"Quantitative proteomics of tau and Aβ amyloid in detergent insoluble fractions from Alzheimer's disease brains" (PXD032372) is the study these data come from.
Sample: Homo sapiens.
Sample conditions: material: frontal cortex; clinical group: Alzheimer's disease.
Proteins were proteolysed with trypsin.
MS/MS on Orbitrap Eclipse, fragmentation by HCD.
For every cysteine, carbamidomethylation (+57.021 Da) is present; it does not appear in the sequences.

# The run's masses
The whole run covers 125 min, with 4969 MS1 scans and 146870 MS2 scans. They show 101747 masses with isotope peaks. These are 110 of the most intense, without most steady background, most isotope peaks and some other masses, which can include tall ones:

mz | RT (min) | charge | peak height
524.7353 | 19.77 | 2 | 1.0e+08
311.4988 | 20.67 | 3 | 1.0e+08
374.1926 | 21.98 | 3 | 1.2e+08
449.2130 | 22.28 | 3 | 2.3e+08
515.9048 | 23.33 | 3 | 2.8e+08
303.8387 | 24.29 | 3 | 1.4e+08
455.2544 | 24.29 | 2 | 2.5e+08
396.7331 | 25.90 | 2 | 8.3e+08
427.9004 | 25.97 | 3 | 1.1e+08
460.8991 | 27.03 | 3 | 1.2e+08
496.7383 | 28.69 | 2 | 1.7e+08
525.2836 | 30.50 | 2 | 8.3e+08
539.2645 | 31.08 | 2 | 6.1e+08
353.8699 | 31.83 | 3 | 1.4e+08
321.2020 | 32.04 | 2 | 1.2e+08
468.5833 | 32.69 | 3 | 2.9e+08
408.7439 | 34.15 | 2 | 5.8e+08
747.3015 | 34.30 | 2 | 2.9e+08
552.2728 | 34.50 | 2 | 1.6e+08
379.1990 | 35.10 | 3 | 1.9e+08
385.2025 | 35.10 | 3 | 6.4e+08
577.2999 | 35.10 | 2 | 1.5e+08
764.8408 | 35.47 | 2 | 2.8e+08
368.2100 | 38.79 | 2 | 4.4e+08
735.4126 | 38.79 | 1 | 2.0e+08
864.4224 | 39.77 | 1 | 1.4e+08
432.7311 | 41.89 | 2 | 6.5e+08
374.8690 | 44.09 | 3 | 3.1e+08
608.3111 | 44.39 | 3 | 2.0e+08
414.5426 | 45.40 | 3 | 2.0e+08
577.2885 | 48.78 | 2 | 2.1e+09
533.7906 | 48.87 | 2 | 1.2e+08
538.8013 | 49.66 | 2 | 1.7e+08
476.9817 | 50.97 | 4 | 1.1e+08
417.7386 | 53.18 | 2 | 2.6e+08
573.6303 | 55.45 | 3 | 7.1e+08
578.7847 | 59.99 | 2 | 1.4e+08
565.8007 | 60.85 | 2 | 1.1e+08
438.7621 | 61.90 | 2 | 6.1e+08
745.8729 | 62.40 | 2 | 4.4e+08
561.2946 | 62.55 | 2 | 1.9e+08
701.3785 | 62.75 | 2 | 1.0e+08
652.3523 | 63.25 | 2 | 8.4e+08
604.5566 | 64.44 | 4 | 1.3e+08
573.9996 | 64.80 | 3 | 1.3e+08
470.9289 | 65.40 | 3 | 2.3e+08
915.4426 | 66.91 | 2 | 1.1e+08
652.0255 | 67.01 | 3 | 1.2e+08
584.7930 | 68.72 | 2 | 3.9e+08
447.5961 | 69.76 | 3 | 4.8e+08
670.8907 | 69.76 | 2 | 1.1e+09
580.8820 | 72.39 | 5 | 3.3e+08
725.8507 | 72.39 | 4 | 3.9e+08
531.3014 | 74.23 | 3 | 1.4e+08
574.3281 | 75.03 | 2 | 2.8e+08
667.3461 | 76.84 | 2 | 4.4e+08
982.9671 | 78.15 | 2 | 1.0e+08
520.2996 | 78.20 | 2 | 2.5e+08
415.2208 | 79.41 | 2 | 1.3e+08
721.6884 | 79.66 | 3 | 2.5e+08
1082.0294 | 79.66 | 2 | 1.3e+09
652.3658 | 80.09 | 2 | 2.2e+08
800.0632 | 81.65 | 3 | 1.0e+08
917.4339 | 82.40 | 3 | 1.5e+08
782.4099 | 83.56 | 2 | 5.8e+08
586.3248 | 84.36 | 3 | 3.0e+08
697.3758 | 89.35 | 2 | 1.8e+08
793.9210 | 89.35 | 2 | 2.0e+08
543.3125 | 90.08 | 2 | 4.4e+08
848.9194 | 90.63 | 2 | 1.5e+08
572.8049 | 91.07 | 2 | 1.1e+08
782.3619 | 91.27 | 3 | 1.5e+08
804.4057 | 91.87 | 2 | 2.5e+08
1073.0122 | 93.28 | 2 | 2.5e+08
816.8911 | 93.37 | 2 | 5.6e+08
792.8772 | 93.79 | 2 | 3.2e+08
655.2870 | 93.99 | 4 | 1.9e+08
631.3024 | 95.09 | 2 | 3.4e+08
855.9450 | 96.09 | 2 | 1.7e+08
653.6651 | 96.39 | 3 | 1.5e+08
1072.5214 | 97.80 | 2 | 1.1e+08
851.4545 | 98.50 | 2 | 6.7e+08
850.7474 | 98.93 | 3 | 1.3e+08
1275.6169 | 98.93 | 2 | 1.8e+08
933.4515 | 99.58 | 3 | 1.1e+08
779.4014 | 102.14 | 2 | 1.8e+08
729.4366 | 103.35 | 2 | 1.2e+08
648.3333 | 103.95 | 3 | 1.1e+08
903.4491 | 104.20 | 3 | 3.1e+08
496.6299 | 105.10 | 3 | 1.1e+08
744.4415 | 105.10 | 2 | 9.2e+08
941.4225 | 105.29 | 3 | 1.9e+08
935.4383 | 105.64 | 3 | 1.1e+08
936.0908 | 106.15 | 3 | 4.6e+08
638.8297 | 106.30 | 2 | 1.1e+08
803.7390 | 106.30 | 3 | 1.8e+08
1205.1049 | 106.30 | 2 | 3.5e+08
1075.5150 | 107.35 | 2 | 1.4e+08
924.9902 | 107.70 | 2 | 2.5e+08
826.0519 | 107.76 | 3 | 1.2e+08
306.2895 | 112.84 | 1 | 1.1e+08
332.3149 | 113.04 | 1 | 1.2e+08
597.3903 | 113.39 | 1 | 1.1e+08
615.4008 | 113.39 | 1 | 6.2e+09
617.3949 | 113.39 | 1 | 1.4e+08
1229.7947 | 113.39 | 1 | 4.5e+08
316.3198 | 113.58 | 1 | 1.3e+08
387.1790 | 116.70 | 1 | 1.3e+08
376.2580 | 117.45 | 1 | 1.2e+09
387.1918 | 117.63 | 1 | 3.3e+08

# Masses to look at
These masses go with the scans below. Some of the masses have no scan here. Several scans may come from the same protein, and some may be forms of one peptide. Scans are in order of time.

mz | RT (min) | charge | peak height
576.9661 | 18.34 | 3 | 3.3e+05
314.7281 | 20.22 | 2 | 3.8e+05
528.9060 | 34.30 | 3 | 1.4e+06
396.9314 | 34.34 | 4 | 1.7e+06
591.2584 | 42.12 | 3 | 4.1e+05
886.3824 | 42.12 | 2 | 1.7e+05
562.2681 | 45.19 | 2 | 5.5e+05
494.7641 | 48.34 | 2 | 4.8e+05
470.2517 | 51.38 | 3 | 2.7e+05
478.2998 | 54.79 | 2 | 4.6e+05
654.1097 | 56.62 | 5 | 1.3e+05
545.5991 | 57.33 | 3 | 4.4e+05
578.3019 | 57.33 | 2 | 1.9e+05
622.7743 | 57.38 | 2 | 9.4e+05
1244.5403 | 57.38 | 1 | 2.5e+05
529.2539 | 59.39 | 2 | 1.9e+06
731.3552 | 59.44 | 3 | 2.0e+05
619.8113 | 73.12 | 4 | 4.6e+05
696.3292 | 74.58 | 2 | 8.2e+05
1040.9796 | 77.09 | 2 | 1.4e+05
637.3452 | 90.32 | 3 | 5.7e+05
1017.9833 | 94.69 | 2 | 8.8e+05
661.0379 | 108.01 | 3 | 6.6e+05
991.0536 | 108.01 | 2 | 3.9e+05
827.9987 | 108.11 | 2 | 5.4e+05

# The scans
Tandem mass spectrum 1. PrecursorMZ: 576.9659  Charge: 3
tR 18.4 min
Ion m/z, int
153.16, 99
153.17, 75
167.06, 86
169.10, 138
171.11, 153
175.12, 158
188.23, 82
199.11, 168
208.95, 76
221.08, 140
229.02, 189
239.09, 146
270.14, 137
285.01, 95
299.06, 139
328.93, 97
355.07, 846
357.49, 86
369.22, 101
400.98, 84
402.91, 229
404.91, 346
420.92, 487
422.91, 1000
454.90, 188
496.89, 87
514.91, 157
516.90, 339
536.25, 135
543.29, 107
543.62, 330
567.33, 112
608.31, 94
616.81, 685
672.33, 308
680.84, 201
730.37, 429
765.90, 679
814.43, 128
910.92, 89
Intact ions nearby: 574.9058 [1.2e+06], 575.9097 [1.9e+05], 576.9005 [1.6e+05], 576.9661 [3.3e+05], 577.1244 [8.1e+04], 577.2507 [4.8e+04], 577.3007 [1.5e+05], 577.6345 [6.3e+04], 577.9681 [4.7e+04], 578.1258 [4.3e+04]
Explained peaks:
  175.12 y1 +R
  616.81 y10++
  680.84 y11++ +Q
  730.37 y12++ +V
  765.90 y13++ +A
  814.43 y14++ +P
  199.11 b2 +TP
  270.14 b3 +A
  369.22 b4 +V
  608.31 y10-NH3++
  672.33 y11-NH3++
  171.11 a2
Best match: TPAVQPQHSHESVRR
Certainty: fairly high, 90%
Not ruled out: n/a
Protein: Protein FAM131B (FAM131B, Q86XD5)

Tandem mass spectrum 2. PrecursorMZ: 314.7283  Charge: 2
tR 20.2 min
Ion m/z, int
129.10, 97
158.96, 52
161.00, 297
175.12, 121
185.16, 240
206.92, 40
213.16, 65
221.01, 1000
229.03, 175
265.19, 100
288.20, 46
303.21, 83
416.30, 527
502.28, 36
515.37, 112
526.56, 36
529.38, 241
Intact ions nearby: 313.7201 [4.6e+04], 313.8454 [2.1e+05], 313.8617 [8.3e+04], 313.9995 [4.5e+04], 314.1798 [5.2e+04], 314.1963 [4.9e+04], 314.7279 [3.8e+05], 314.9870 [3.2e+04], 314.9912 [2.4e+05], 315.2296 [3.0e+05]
Explained peaks: no assignments
Best match: no confident match

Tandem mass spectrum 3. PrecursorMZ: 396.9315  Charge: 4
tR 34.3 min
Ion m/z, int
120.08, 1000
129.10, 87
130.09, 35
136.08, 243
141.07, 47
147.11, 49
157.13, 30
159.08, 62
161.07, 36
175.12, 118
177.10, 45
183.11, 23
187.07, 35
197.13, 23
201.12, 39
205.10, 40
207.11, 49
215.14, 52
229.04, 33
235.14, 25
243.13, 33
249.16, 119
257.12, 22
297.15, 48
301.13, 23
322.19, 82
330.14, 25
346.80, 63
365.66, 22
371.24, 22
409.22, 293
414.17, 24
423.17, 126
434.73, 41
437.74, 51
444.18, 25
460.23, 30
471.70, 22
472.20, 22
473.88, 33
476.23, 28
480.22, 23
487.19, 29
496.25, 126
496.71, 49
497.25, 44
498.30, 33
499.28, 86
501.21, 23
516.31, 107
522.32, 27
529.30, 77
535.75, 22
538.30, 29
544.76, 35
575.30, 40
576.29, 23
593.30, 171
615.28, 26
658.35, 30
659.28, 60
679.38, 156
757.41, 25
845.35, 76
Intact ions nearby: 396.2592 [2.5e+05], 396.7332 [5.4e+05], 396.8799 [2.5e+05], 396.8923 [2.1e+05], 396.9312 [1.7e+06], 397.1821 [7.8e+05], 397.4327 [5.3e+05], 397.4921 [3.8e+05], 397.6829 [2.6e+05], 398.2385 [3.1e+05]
Explained peaks:
  175.12 y1 +R
  322.19 y2 +F
  409.22 y3 +S
  496.25 y4 +S
  593.30 y5 +P
  297.15 y5++
  476.23 y8++ +KDD
  544.76 y9++ +H
  205.10 b2 +FG
  496.71 b8++
  575.30 y5-H2O
  535.75 y9-H2O++
  177.10 a2
  159.08 internal GE-CO
  187.07 internal GE
  301.13 internal YH
  487.19 internal GEYH
  120.08 imm F
  136.08 imm Y
Best match: FGEYHKDDPSSFR
Certainty: high, 99%
Not ruled out: n/a
Protein: Protein transport protein Sec23A (SEC23A, Q15436)

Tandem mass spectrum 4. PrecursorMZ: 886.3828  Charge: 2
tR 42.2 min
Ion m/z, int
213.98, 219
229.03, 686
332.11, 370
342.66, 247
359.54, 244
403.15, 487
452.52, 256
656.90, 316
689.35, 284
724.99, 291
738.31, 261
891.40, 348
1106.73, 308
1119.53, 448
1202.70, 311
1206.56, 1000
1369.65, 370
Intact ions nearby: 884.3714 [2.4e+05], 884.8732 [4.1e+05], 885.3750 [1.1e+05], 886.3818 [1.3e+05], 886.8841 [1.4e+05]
Explained peaks:
  689.35 y6
  891.40 y8 +SD
  1119.53 y10 +DL
  1206.56 y11 +S
  1369.65 y12 +Y
  332.11 b3 +DTD
  403.15 b4 +A
Best match: DTDAYSDLSDGEKEAR
Certainty: fairly high, 90%
Not ruled out: n/a
Protein: Protein FAM131B (FAM131B, Q86XD5)

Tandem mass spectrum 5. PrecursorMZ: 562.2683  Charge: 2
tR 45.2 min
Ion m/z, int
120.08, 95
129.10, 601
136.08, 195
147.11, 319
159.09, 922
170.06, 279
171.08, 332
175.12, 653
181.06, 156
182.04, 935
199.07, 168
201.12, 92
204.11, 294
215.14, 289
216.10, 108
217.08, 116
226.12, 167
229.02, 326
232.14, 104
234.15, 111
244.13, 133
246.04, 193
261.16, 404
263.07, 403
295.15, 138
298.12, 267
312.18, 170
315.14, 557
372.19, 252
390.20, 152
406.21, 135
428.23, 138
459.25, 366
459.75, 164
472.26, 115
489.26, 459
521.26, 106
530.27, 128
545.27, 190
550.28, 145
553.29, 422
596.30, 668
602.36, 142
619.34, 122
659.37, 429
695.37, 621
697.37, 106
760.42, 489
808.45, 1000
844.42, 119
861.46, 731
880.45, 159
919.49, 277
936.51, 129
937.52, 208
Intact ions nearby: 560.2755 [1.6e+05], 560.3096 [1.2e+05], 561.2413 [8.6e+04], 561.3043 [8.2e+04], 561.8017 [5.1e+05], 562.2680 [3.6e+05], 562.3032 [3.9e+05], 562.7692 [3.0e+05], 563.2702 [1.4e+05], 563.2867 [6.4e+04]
Explained peaks:
  147.11 y1 +K
  261.16 y2 +N
  390.20 y3 +E
  489.26 y4 +V
  602.36 y5 +I
  659.37 y6 +G
  760.42 y7 +T
  861.46 y8 +T
  263.07 b2 +DM[+15.9949]
  129.10 y1-H2O
  244.13 y2-NH3
  372.19 y3-H2O
  199.07 b2-CH4SO
  530.27 precursor-CH4SO++
Best match: DM[+15.9949]TTGIVENK
Certainty: high, 99%
Not ruled out: n/a
Protein: Guanine nucleotide-binding protein G(z) subunit alpha (GNAZ, P19086)
Apparently also in the isolation window: WQIVHFHR, 2+, precursor 561.80. Ions: y1 175.12, y2 312.18, b2 315.14, b3 428.23, y3 459.25, y4 596.30, y5 695.37, y6 808.45, y7 936.51

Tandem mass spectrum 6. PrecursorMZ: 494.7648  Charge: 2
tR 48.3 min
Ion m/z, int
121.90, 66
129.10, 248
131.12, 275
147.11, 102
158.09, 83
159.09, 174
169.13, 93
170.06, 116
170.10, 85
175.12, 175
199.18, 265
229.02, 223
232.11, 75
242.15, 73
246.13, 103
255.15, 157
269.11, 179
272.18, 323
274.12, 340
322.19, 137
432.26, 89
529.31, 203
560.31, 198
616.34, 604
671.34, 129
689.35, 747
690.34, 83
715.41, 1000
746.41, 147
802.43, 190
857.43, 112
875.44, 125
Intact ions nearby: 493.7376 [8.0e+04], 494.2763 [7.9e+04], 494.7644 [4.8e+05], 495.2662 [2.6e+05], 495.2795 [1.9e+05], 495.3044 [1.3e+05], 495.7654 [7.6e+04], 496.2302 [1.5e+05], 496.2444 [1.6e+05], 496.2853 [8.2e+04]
Explained peaks:
  175.12 y1 +R
  432.26 y4 +SGL
  529.31 y5 +P
  616.34 y6 +S
  715.41 y7 +V
  875.44 y8 +C
  274.12 b2 +LC
  158.09 y1-NH3
  857.43 y8-H2O
  246.13 a2
Best match: LCVSPSGLR
Certainty: high, 99%
Not ruled out: n/a
Protein: TBC1 domain family member 1 (TBC1D1, Q86TI0)

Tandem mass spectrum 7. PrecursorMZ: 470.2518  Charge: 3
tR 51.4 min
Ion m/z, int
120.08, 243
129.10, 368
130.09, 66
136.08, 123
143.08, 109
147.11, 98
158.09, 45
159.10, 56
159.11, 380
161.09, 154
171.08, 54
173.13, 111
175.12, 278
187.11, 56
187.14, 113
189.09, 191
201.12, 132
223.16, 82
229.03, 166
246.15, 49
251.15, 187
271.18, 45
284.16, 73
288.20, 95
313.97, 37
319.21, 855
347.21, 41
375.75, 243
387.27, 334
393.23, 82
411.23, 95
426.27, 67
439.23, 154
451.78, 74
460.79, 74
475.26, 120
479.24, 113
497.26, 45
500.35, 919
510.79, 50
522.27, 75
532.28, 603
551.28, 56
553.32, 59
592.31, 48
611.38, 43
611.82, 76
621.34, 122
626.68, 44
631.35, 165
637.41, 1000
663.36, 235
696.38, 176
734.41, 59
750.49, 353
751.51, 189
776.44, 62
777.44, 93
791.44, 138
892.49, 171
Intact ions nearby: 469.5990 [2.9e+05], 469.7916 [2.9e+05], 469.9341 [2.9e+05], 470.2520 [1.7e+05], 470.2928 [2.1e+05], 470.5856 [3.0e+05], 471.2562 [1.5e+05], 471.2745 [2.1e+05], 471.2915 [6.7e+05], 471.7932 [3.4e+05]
Explained peaks:
  175.12 y1 +R
  246.15 y2 +A
  393.23 y3 +F
  522.27 y4 +E
  621.34 y5 +V
  734.41 y6 +L
  791.44 y7 +G
  892.49 y8 +T
  510.79 y9++ +K
  611.82 y11++ +SD
  187.11 b2 +SV
  158.09 y1-NH3
  159.11 a2
  120.08 imm F
Best match: SVSDKTGLVEFAR
Certainty: high, 99%
Not ruled out: n/a
Protein: Bifunctional purine biosynthesis protein ATIC (ATIC, P31939)

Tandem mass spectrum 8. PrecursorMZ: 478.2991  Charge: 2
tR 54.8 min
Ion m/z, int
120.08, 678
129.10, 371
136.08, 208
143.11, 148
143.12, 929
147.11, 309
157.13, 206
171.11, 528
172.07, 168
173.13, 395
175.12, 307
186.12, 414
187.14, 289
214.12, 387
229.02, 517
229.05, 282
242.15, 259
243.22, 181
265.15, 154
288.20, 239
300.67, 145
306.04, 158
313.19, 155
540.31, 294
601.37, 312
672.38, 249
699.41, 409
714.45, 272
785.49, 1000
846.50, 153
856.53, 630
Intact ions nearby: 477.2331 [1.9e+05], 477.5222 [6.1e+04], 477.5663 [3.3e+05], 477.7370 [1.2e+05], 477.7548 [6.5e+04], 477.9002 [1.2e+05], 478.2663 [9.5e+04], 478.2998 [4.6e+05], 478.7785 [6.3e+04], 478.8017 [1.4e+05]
Explained peaks:
  147.11 y1 +K
  601.37 y5
  714.45 y6 +L
  785.49 y7 +A
  856.53 y8 +A
  171.11 b2 +VA
  242.15 b3 +A
  129.10 y1-H2O
  143.12 a2
  313.19 internal ALQ
Best match: VAALQNLVK
Certainty: fairly high, 90%
Not ruled out: n/a
Protein: Importin subunit beta-1 (KPNB1, Q14974)

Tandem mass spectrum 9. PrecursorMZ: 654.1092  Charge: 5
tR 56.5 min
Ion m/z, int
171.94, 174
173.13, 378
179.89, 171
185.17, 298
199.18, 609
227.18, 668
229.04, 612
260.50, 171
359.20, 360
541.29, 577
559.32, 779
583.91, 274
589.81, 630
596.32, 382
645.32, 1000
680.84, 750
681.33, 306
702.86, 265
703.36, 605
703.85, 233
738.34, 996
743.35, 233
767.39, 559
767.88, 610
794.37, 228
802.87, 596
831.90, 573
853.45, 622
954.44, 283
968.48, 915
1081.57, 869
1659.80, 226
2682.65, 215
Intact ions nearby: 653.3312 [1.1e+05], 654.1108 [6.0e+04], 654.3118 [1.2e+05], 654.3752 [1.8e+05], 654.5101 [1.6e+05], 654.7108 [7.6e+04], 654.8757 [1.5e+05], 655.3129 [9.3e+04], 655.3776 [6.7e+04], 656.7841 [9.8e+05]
Explained peaks:
  359.20 y3 +SPR
  559.32 y5 +SL
  645.32 y11++
  680.84 y12++ +A
  738.34 y13++ +D
  802.87 y14++ +E
  589.81 b11++
  702.86 b13++ +PE
  767.39 b14++ +E
  831.90 b15++ +E
  794.37 y14-NH3++
  767.88 b14++ isotope
Best match: GPAEEEKRPLAPEEEEDAGCRDLESLSPR
Certainty: fairly high, 90%
Not ruled out: n/a
Protein: Protein FAM131B (FAM131B, Q86XD5)

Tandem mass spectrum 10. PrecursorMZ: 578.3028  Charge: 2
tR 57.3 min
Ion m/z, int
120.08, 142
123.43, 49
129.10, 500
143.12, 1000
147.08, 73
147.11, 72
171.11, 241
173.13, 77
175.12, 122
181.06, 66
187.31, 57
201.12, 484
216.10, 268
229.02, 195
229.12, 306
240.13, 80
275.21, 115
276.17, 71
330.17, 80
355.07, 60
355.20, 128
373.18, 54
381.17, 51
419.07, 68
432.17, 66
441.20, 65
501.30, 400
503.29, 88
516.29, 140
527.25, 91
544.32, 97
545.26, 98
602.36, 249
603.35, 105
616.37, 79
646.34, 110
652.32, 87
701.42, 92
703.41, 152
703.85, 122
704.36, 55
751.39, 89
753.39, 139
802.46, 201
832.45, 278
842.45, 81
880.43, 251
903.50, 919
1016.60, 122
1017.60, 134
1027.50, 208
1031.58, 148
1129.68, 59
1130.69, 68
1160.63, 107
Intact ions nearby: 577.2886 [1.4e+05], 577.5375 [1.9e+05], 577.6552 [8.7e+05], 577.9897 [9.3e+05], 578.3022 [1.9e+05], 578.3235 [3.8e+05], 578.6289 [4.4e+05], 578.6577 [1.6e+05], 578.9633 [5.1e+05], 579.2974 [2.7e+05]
Explained peaks:
  175.12 y1 +R
  652.32 y5
  751.39 y6 +V
  880.43 y7 +E
  1027.50 y8 +F
  276.17 b2 +KF
  120.08 imm F
Best match: KFEVLFCGR
Certainty: fairly high, 90%
Not ruled out: n/a
Protein: TBC1 domain family member 1 (TBC1D1, Q86TI0)
Apparently also in the isolation window: VEVDMEKAESLQVTR, 3+, precursor 578.63. Ions: b2 229.12, y4 503.29, y5 616.37, y6 703.41, y7 832.45, y9 1031.58, y10 1160.63

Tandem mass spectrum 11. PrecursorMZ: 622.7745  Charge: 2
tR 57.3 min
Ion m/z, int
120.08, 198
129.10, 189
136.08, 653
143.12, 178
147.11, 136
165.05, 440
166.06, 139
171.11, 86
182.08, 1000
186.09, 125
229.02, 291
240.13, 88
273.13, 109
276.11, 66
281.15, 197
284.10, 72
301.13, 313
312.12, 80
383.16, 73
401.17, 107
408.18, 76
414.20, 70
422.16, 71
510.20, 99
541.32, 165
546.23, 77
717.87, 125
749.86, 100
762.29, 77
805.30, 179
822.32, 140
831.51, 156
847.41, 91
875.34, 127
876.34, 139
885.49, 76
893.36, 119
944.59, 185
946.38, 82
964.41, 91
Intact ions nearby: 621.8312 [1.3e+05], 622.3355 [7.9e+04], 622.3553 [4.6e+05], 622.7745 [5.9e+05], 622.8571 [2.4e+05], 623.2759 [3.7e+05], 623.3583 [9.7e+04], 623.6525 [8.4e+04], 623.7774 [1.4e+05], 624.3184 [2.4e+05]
Explained peaks:
  182.08 y1 +Y
  281.15 y2 +V
  186.09 b2 +GQ
  401.17 b4 +NT
  822.32 b7 +YEE
  893.36 b8 +A
  546.23 b5-H2O
  805.30 b7-NH3
  875.34 b8-H2O
  876.34 b8-NH3
  143.12 internal AV-CO
  171.11 internal AV
  422.16 internal YEE
  136.08 imm Y
Best match: GQNTYEEAAVY
Certainty: high, 99%
Not ruled out: n/a
Protein: Guanine nucleotide-binding protein G(z) subunit alpha (GNAZ, P19086)

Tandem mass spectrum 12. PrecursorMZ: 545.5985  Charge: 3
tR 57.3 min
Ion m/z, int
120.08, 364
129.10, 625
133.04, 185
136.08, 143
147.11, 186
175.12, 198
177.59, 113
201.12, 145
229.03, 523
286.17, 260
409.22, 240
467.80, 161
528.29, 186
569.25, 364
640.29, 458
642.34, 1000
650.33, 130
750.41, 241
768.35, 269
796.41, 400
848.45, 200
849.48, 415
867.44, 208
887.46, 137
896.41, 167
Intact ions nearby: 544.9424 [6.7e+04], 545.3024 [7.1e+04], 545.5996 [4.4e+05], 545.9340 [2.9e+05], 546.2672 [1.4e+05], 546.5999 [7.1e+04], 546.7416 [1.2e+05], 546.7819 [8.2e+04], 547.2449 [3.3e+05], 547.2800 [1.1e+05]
Explained peaks:
  175.12 y1 +R
  409.22 y3 +FS
  569.25 y4 +C
  640.29 y5 +A
  768.35 y6 +Q
  896.41 y8 +GA
  642.34 b5
  796.41 b7 +PG
  867.44 b8 +A
  120.08 imm F
  133.04 imm C(cam)
Best match: RLWADPGAQACFSR
Certainty: high, 99%
Not ruled out: n/a
Protein: Guanine nucleotide-binding protein G(z) subunit alpha (GNAZ, P19086)

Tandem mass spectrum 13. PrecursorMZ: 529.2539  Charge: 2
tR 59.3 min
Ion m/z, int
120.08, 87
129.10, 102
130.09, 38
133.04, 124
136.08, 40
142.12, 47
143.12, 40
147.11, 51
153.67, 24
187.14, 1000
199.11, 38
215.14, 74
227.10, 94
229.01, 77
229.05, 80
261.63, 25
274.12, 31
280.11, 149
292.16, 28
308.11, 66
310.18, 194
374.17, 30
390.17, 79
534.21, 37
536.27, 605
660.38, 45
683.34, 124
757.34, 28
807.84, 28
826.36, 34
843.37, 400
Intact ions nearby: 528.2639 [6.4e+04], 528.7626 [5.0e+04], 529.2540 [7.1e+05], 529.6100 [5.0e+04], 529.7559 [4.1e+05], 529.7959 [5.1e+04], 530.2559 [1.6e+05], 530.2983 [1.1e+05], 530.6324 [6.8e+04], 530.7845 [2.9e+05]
Explained peaks:
  147.11 y1 +K
  310.18 y2 +Y
  536.27 y4 +PE
  683.34 y5 +F
  843.37 y6 +C
  215.14 b2 +TI
  129.10 y1-H2O
  130.09 y1-NH3
  292.16 y2-H2O
  187.14 a2
  199.11 internal PE-CO
  227.10 internal PE
  274.12 internal IC
  280.11 internal CF-CO
  308.11 internal CF
  390.17 internal PEY
  120.08 imm F
  133.04 imm C(cam)
  136.08 imm Y
Best match: TICFPEYK
Certainty: high, 99%
Not ruled out: n/a
Protein: Guanine nucleotide-binding protein G(z) subunit alpha (GNAZ, P19086)

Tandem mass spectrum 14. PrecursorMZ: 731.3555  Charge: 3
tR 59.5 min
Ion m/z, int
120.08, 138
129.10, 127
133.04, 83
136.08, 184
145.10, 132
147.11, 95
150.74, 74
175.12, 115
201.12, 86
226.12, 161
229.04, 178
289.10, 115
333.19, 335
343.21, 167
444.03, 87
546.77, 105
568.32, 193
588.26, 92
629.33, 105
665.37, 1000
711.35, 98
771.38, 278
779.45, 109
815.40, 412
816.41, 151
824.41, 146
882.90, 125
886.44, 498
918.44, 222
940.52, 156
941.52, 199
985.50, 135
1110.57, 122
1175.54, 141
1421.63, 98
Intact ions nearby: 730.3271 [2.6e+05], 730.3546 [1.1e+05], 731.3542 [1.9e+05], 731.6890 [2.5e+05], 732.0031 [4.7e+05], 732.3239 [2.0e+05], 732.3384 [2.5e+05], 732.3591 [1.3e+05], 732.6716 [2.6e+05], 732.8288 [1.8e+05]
Explained peaks:
  175.12 y1 +R
  343.21 y3 +PA
  568.32 y5 +PQ
  665.37 y6 +P
  333.19 y6++
  711.35 y12++
  771.38 b7
  1110.57 b10 +PIE
  546.77 b10-H2O++
  120.08 imm F
  133.04 imm C(cam)
Best match: ANTLSHFPIECQEPPQPAR
Certainty: fairly high, 90%
Not ruled out: n/a
Protein: TBC1 domain family member 1 (TBC1D1, Q86TI0)

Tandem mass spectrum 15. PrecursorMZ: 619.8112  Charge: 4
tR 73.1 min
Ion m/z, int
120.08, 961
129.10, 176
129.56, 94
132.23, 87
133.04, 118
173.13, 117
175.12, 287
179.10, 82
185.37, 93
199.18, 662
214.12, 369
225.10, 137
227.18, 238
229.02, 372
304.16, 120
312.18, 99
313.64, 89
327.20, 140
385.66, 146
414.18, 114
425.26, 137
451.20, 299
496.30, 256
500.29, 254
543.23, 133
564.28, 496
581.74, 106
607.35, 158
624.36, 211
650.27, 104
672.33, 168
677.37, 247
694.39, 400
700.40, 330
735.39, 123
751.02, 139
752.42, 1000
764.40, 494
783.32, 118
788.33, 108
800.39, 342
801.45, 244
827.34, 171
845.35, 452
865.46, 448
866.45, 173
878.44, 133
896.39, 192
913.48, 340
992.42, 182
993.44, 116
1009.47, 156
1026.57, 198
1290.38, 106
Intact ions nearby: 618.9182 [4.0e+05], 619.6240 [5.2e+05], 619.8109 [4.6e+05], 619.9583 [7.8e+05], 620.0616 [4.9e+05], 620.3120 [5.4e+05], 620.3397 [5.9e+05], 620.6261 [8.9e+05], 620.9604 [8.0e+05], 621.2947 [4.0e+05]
Explained peaks:
  175.12 y1 +R
  312.18 y2 +H
  425.26 y3 +L
  496.30 y4 +A
  624.36 y5 +Q
  752.42 y7 +GA
  878.44 y17++
  227.18 b2 +LL
  1009.47 b9
  735.39 y7-NH3
  199.18 a2
  133.04 imm C(cam)
Best match: LLLDEHGACLSAEDSLGAQALHR
Certainty: fairly high, 90%
Not ruled out: n/a
Protein: Ankyrin repeat domain-containing protein 16 (ANKRD16, Q6P6B7)
Apparently also in the isolation window: VNIIQFGTGYK, 2+, precursor 620.34. Ions: b2 214.12, b3 327.20, y7 800.39, y8 913.48, y9 1026.57

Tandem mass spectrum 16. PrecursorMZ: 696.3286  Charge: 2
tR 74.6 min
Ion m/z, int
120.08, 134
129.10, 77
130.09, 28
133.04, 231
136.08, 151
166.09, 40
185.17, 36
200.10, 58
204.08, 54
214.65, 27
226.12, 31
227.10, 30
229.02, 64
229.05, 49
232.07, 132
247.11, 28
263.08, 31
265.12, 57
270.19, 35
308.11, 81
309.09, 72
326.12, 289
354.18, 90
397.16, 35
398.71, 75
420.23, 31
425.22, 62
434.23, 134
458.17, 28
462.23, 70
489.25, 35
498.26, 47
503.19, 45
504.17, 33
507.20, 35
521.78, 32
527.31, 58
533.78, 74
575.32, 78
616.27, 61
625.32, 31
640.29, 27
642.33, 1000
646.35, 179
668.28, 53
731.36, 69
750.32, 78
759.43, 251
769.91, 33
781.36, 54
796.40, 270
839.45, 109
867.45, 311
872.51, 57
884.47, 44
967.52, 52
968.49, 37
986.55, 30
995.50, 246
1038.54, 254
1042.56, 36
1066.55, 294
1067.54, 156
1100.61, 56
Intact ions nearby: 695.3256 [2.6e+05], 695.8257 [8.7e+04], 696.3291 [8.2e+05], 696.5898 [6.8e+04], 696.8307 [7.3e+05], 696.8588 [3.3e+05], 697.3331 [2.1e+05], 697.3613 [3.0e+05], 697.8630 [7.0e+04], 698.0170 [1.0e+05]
Compared with scan 12, this peptide measures about 243.13 Da lighter. Shared peaks include scan 12's b5, b7 and b8. Moved by the same mass: scan 12's y3 to 166.09 (y1 here), y4 to 326.12 (y2 here), y5 to 397.16 (y3 here).
Explained peaks:
  166.09 y1 +F
  326.12 y2 +C
  397.16 y3 +A
  750.32 y7
  270.19 b2 +RL
  527.31 b4 +WA
  642.33 b5 +D
  796.40 b7 +PG
  398.71 b7++
  867.45 b8 +A
  434.23 b8++
  995.50 b9 +Q
  498.26 b9++
  1066.55 b10 +A
  533.78 b10++
  308.11 y2-H2O
  507.20 y4-H2O
  425.22 b8-H2O++
  489.25 b9-H2O++
  839.45 a8
  967.52 a9
  200.10 internal AQ
  204.08 internal AC-CO
  226.12 internal PGA
  232.07 internal AC
  354.18 internal PGAQ
  120.08 imm F
  133.04 imm C(cam)
Best match: RLWADPGAQACF
Certainty: high, 99%
Not ruled out: n/a
Protein: Guanine nucleotide-binding protein G(z) subunit alpha (GNAZ, P19086)

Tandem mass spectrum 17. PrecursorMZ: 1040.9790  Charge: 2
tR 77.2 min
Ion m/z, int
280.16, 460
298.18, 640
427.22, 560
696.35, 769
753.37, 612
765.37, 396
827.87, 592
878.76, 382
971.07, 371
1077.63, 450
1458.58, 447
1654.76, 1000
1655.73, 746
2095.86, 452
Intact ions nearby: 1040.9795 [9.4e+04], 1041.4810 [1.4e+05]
Explained peaks:
  696.35 y6
  753.37 y7 +G
  1654.76 y15
  827.87 y15++
  298.18 b3 +SPL
  427.22 b4 +E
  280.16 b3-H2O
Best match: SPLEPVCEDGPFGPPPEEK
Certainty: low, 60%
Not ruled out: n/a
Protein: TBC1 domain family member 1 (TBC1D1, Q86TI0), if the peptide is right

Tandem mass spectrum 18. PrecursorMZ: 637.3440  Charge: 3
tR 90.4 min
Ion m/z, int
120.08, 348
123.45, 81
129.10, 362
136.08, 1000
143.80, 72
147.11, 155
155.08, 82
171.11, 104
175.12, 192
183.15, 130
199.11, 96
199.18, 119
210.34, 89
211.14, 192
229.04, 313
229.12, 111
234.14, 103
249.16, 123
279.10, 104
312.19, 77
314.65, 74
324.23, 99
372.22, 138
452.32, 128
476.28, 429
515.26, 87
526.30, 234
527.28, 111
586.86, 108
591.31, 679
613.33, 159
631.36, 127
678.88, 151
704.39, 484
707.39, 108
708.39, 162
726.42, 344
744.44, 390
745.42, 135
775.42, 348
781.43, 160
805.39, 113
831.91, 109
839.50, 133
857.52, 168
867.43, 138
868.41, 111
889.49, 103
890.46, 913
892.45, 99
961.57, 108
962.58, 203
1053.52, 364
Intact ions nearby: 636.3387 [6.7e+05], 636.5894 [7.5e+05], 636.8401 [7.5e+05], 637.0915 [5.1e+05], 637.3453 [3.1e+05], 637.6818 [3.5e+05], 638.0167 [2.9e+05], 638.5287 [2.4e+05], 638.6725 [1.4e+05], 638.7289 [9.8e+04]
Explained peaks:
  175.12 y1 +R
  476.28 y4 +SLT
  591.31 y5 +D
  704.39 y6 +I
  775.42 y7 +A
  890.46 y8 +N[+0.9840]
  1053.52 y9 +Y
  745.42 y13++
  631.36 b5
  744.44 b6 +I
  857.52 b7 +I
  372.22 y3-NH3
  613.33 b5-H2O
  726.42 b6-H2O
  839.50 b7-H2O
  183.15 internal PL-CO
  211.14 internal PL
  229.12 internal ID
  279.10 internal YN[+0.9840]
  324.23 internal PLI
  452.32 internal KPLI
  136.08 imm Y
Best match: EYKPLIIYN[+0.9840]AIDSLTR
Certainty: high, 99%
Not ruled out: n/a
Protein: Guanine nucleotide-binding protein G(z) subunit alpha (GNAZ, P19086)

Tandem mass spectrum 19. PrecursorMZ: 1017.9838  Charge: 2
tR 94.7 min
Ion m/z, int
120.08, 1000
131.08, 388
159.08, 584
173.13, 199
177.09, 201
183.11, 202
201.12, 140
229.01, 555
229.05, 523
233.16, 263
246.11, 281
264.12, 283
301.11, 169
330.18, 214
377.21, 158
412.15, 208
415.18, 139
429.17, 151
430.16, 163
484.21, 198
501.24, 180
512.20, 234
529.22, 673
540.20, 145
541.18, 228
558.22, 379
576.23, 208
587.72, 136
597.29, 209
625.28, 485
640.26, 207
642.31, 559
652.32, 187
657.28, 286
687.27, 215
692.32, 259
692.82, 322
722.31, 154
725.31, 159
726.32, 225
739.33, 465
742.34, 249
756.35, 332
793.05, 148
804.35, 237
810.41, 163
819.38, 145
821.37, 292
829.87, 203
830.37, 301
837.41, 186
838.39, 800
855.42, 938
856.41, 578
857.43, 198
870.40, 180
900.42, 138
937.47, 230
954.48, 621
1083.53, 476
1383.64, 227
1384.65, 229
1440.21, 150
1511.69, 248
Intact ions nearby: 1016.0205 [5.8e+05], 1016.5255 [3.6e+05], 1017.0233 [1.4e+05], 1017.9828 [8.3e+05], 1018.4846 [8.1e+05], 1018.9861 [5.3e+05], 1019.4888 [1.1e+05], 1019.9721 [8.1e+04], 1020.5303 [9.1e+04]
Explained peaks: no assignments
Best match: unidentified

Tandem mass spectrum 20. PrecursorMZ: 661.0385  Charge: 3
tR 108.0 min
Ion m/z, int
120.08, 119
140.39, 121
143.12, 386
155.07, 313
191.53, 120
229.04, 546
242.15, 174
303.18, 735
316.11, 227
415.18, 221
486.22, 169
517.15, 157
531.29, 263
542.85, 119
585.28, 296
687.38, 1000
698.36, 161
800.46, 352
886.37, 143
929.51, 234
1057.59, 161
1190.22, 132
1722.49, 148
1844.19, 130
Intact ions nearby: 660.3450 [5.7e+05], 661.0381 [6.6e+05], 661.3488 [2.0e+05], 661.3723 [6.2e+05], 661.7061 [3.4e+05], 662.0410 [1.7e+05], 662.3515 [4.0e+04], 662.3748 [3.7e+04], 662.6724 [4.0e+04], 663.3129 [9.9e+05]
Explained peaks:
  303.18 y2 +QR
  531.29 y4 +LD
  687.38 y6 +GV
  800.46 y7 +I
  929.51 y8 +E
  415.18 b4
  486.22 b5 +A
  585.28 b6 +V
  698.36 b7 +I
  143.12 a2
  242.15 internal LQ
  316.11 internal DEA
Best match: AVDEAVILLQEIGVLDQR
Certainty: high, 99%
Not ruled out: n/a
Protein: ATP-dependent RNA helicase DHX30 (DHX30, Q7L2E3)

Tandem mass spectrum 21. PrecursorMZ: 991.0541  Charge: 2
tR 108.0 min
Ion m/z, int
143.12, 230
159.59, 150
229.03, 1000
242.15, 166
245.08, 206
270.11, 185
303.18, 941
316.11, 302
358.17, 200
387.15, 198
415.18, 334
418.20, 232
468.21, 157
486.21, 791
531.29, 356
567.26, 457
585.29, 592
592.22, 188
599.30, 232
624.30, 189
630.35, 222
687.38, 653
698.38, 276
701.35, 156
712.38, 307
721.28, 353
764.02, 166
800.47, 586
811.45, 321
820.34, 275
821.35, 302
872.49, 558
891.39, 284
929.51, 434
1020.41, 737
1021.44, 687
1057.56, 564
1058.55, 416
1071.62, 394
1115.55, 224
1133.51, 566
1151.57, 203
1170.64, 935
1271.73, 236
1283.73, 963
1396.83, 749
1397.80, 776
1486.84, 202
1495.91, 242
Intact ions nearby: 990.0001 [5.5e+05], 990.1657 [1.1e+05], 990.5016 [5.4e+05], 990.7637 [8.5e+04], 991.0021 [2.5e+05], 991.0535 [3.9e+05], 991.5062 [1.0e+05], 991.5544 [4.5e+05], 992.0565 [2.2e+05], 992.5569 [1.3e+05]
Same neutral mass as scan 20, at another charge and at about the same time. Recurring here: that scan's b4, b5, b6, y2, y4, y6, y7 and y8.
Explained peaks:
  303.18 y2 +QR
  418.20 y3 +D
  531.29 y4 +L
  630.35 y5 +V
  687.38 y6 +G
  800.47 y7 +I
  929.51 y8 +E
  1057.56 y9 +Q
  1170.64 y10 +L
  1283.73 y11 +L
  1396.83 y12 +I
  415.18 b4
  486.21 b5 +A
  585.29 b6 +V
  698.38 b7 +I
  811.45 b8 +L
  468.21 b5-H2O
  143.12 a2
  242.15 internal LQ
  245.08 internal DE
  316.11 internal DEA
Best match: AVDEAVILLQEIGVLDQR
Certainty: high, 99%
Not ruled out: n/a
Protein: ATP-dependent RNA helicase DHX30 (DHX30, Q7L2E3)

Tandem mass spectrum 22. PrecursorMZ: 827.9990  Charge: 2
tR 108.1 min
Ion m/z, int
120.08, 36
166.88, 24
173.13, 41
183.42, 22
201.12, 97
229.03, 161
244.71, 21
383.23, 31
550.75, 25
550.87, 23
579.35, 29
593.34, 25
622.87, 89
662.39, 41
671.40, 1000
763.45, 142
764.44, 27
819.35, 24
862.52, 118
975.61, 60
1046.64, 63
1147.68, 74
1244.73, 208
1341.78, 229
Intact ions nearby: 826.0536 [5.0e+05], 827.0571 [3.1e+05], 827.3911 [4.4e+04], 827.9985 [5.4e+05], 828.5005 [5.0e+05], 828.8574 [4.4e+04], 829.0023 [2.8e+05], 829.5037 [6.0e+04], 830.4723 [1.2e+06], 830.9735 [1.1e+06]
Explained peaks:
  593.34 y5
  763.45 y7 +GL
  862.52 y8 +V
  975.61 y9 +L
  1046.64 y10 +A
  1147.68 y11 +T
  1244.73 y12 +P
  622.87 y12++
  1341.78 y13 +P
  671.40 y13++
  201.12 b2 +SL
  662.39 b7-H2O
  173.13 a2
  383.23 internal PTAL
  579.35 internal PPTALV
  120.08 imm F
Best match: SLLPPTALVGLITFGR
Certainty: high, 99%
Not ruled out: n/a
Protein: Protein transport protein Sec23A (SEC23A, Q15436)

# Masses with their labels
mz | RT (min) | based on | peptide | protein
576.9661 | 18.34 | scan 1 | TPAVQPQHSHESVRR | FAM131B
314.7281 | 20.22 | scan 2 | not assigned | -
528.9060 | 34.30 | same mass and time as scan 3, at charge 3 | FGEYHKDDPSSFR | SEC23A
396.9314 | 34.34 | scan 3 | FGEYHKDDPSSFR | SEC23A
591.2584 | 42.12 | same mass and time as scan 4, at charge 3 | DTDAYSDLSDGEKEAR | FAM131B
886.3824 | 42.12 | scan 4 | DTDAYSDLSDGEKEAR | FAM131B
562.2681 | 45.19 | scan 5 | DM[+15.9949]TTGIVENK | GNAZ
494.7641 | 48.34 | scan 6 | LCVSPSGLR | TBC1D1
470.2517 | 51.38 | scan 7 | SVSDKTGLVEFAR | ATIC
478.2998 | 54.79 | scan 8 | VAALQNLVK | KPNB1
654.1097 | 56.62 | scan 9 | GPAEEEKRPLAPEEEEDAGCRDLESLSPR | FAM131B
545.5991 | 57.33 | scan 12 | RLWADPGAQACFSR | GNAZ
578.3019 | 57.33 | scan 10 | KFEVLFCGR | TBC1D1
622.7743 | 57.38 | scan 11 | GQNTYEEAAVY | GNAZ
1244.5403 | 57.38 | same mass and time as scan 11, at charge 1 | GQNTYEEAAVY | GNAZ
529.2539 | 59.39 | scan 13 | TICFPEYK | GNAZ
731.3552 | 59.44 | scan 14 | ANTLSHFPIECQEPPQPAR | TBC1D1
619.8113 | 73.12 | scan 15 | LLLDEHGACLSAEDSLGAQALHR | ANKRD16
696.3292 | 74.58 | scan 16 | RLWADPGAQACF | GNAZ
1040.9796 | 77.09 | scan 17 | SPLEPVCEDGPFGPPPEEK (uncertain) | TBC1D1, if the peptide is right
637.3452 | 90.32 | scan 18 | EYKPLIIYN[+0.9840]AIDSLTR | GNAZ
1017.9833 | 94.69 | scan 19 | not assigned | -
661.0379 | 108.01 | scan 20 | AVDEAVILLQEIGVLDQR | DHX30
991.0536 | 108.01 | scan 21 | AVDEAVILLQEIGVLDQR | DHX30
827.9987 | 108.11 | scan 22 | SLLPPTALVGLITFGR | SEC23A

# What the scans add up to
- Scans 1, 4 and 9: 3 peptides of Protein FAM131B (FAM131B, Q86XD5). These scans cover residues 94-124 and 271-299 of its 332 residues.
- Scans 3 and 22: 2 peptides of Protein transport protein Sec23A (SEC23A, Q15436). These scans cover residues 156-171 and 557-569 of its 765 residues.
- Scans 5, 11, 12, 13, 16 and 18: 6 peptides of Guanine nucleotide-binding protein G(z) subunit alpha (GNAZ, P19086). These scans cover residues 68-83, 130-143, 180-189 and 285-303 of its 355 residues.
- Scans 6, 10 and 14: 3 peptides of TBC1 domain family member 1 (TBC1D1, Q86TI0). These scans cover residues 66-74, 172-180 and 594-612 of its 1168 residues. Scan 17 may belong here too.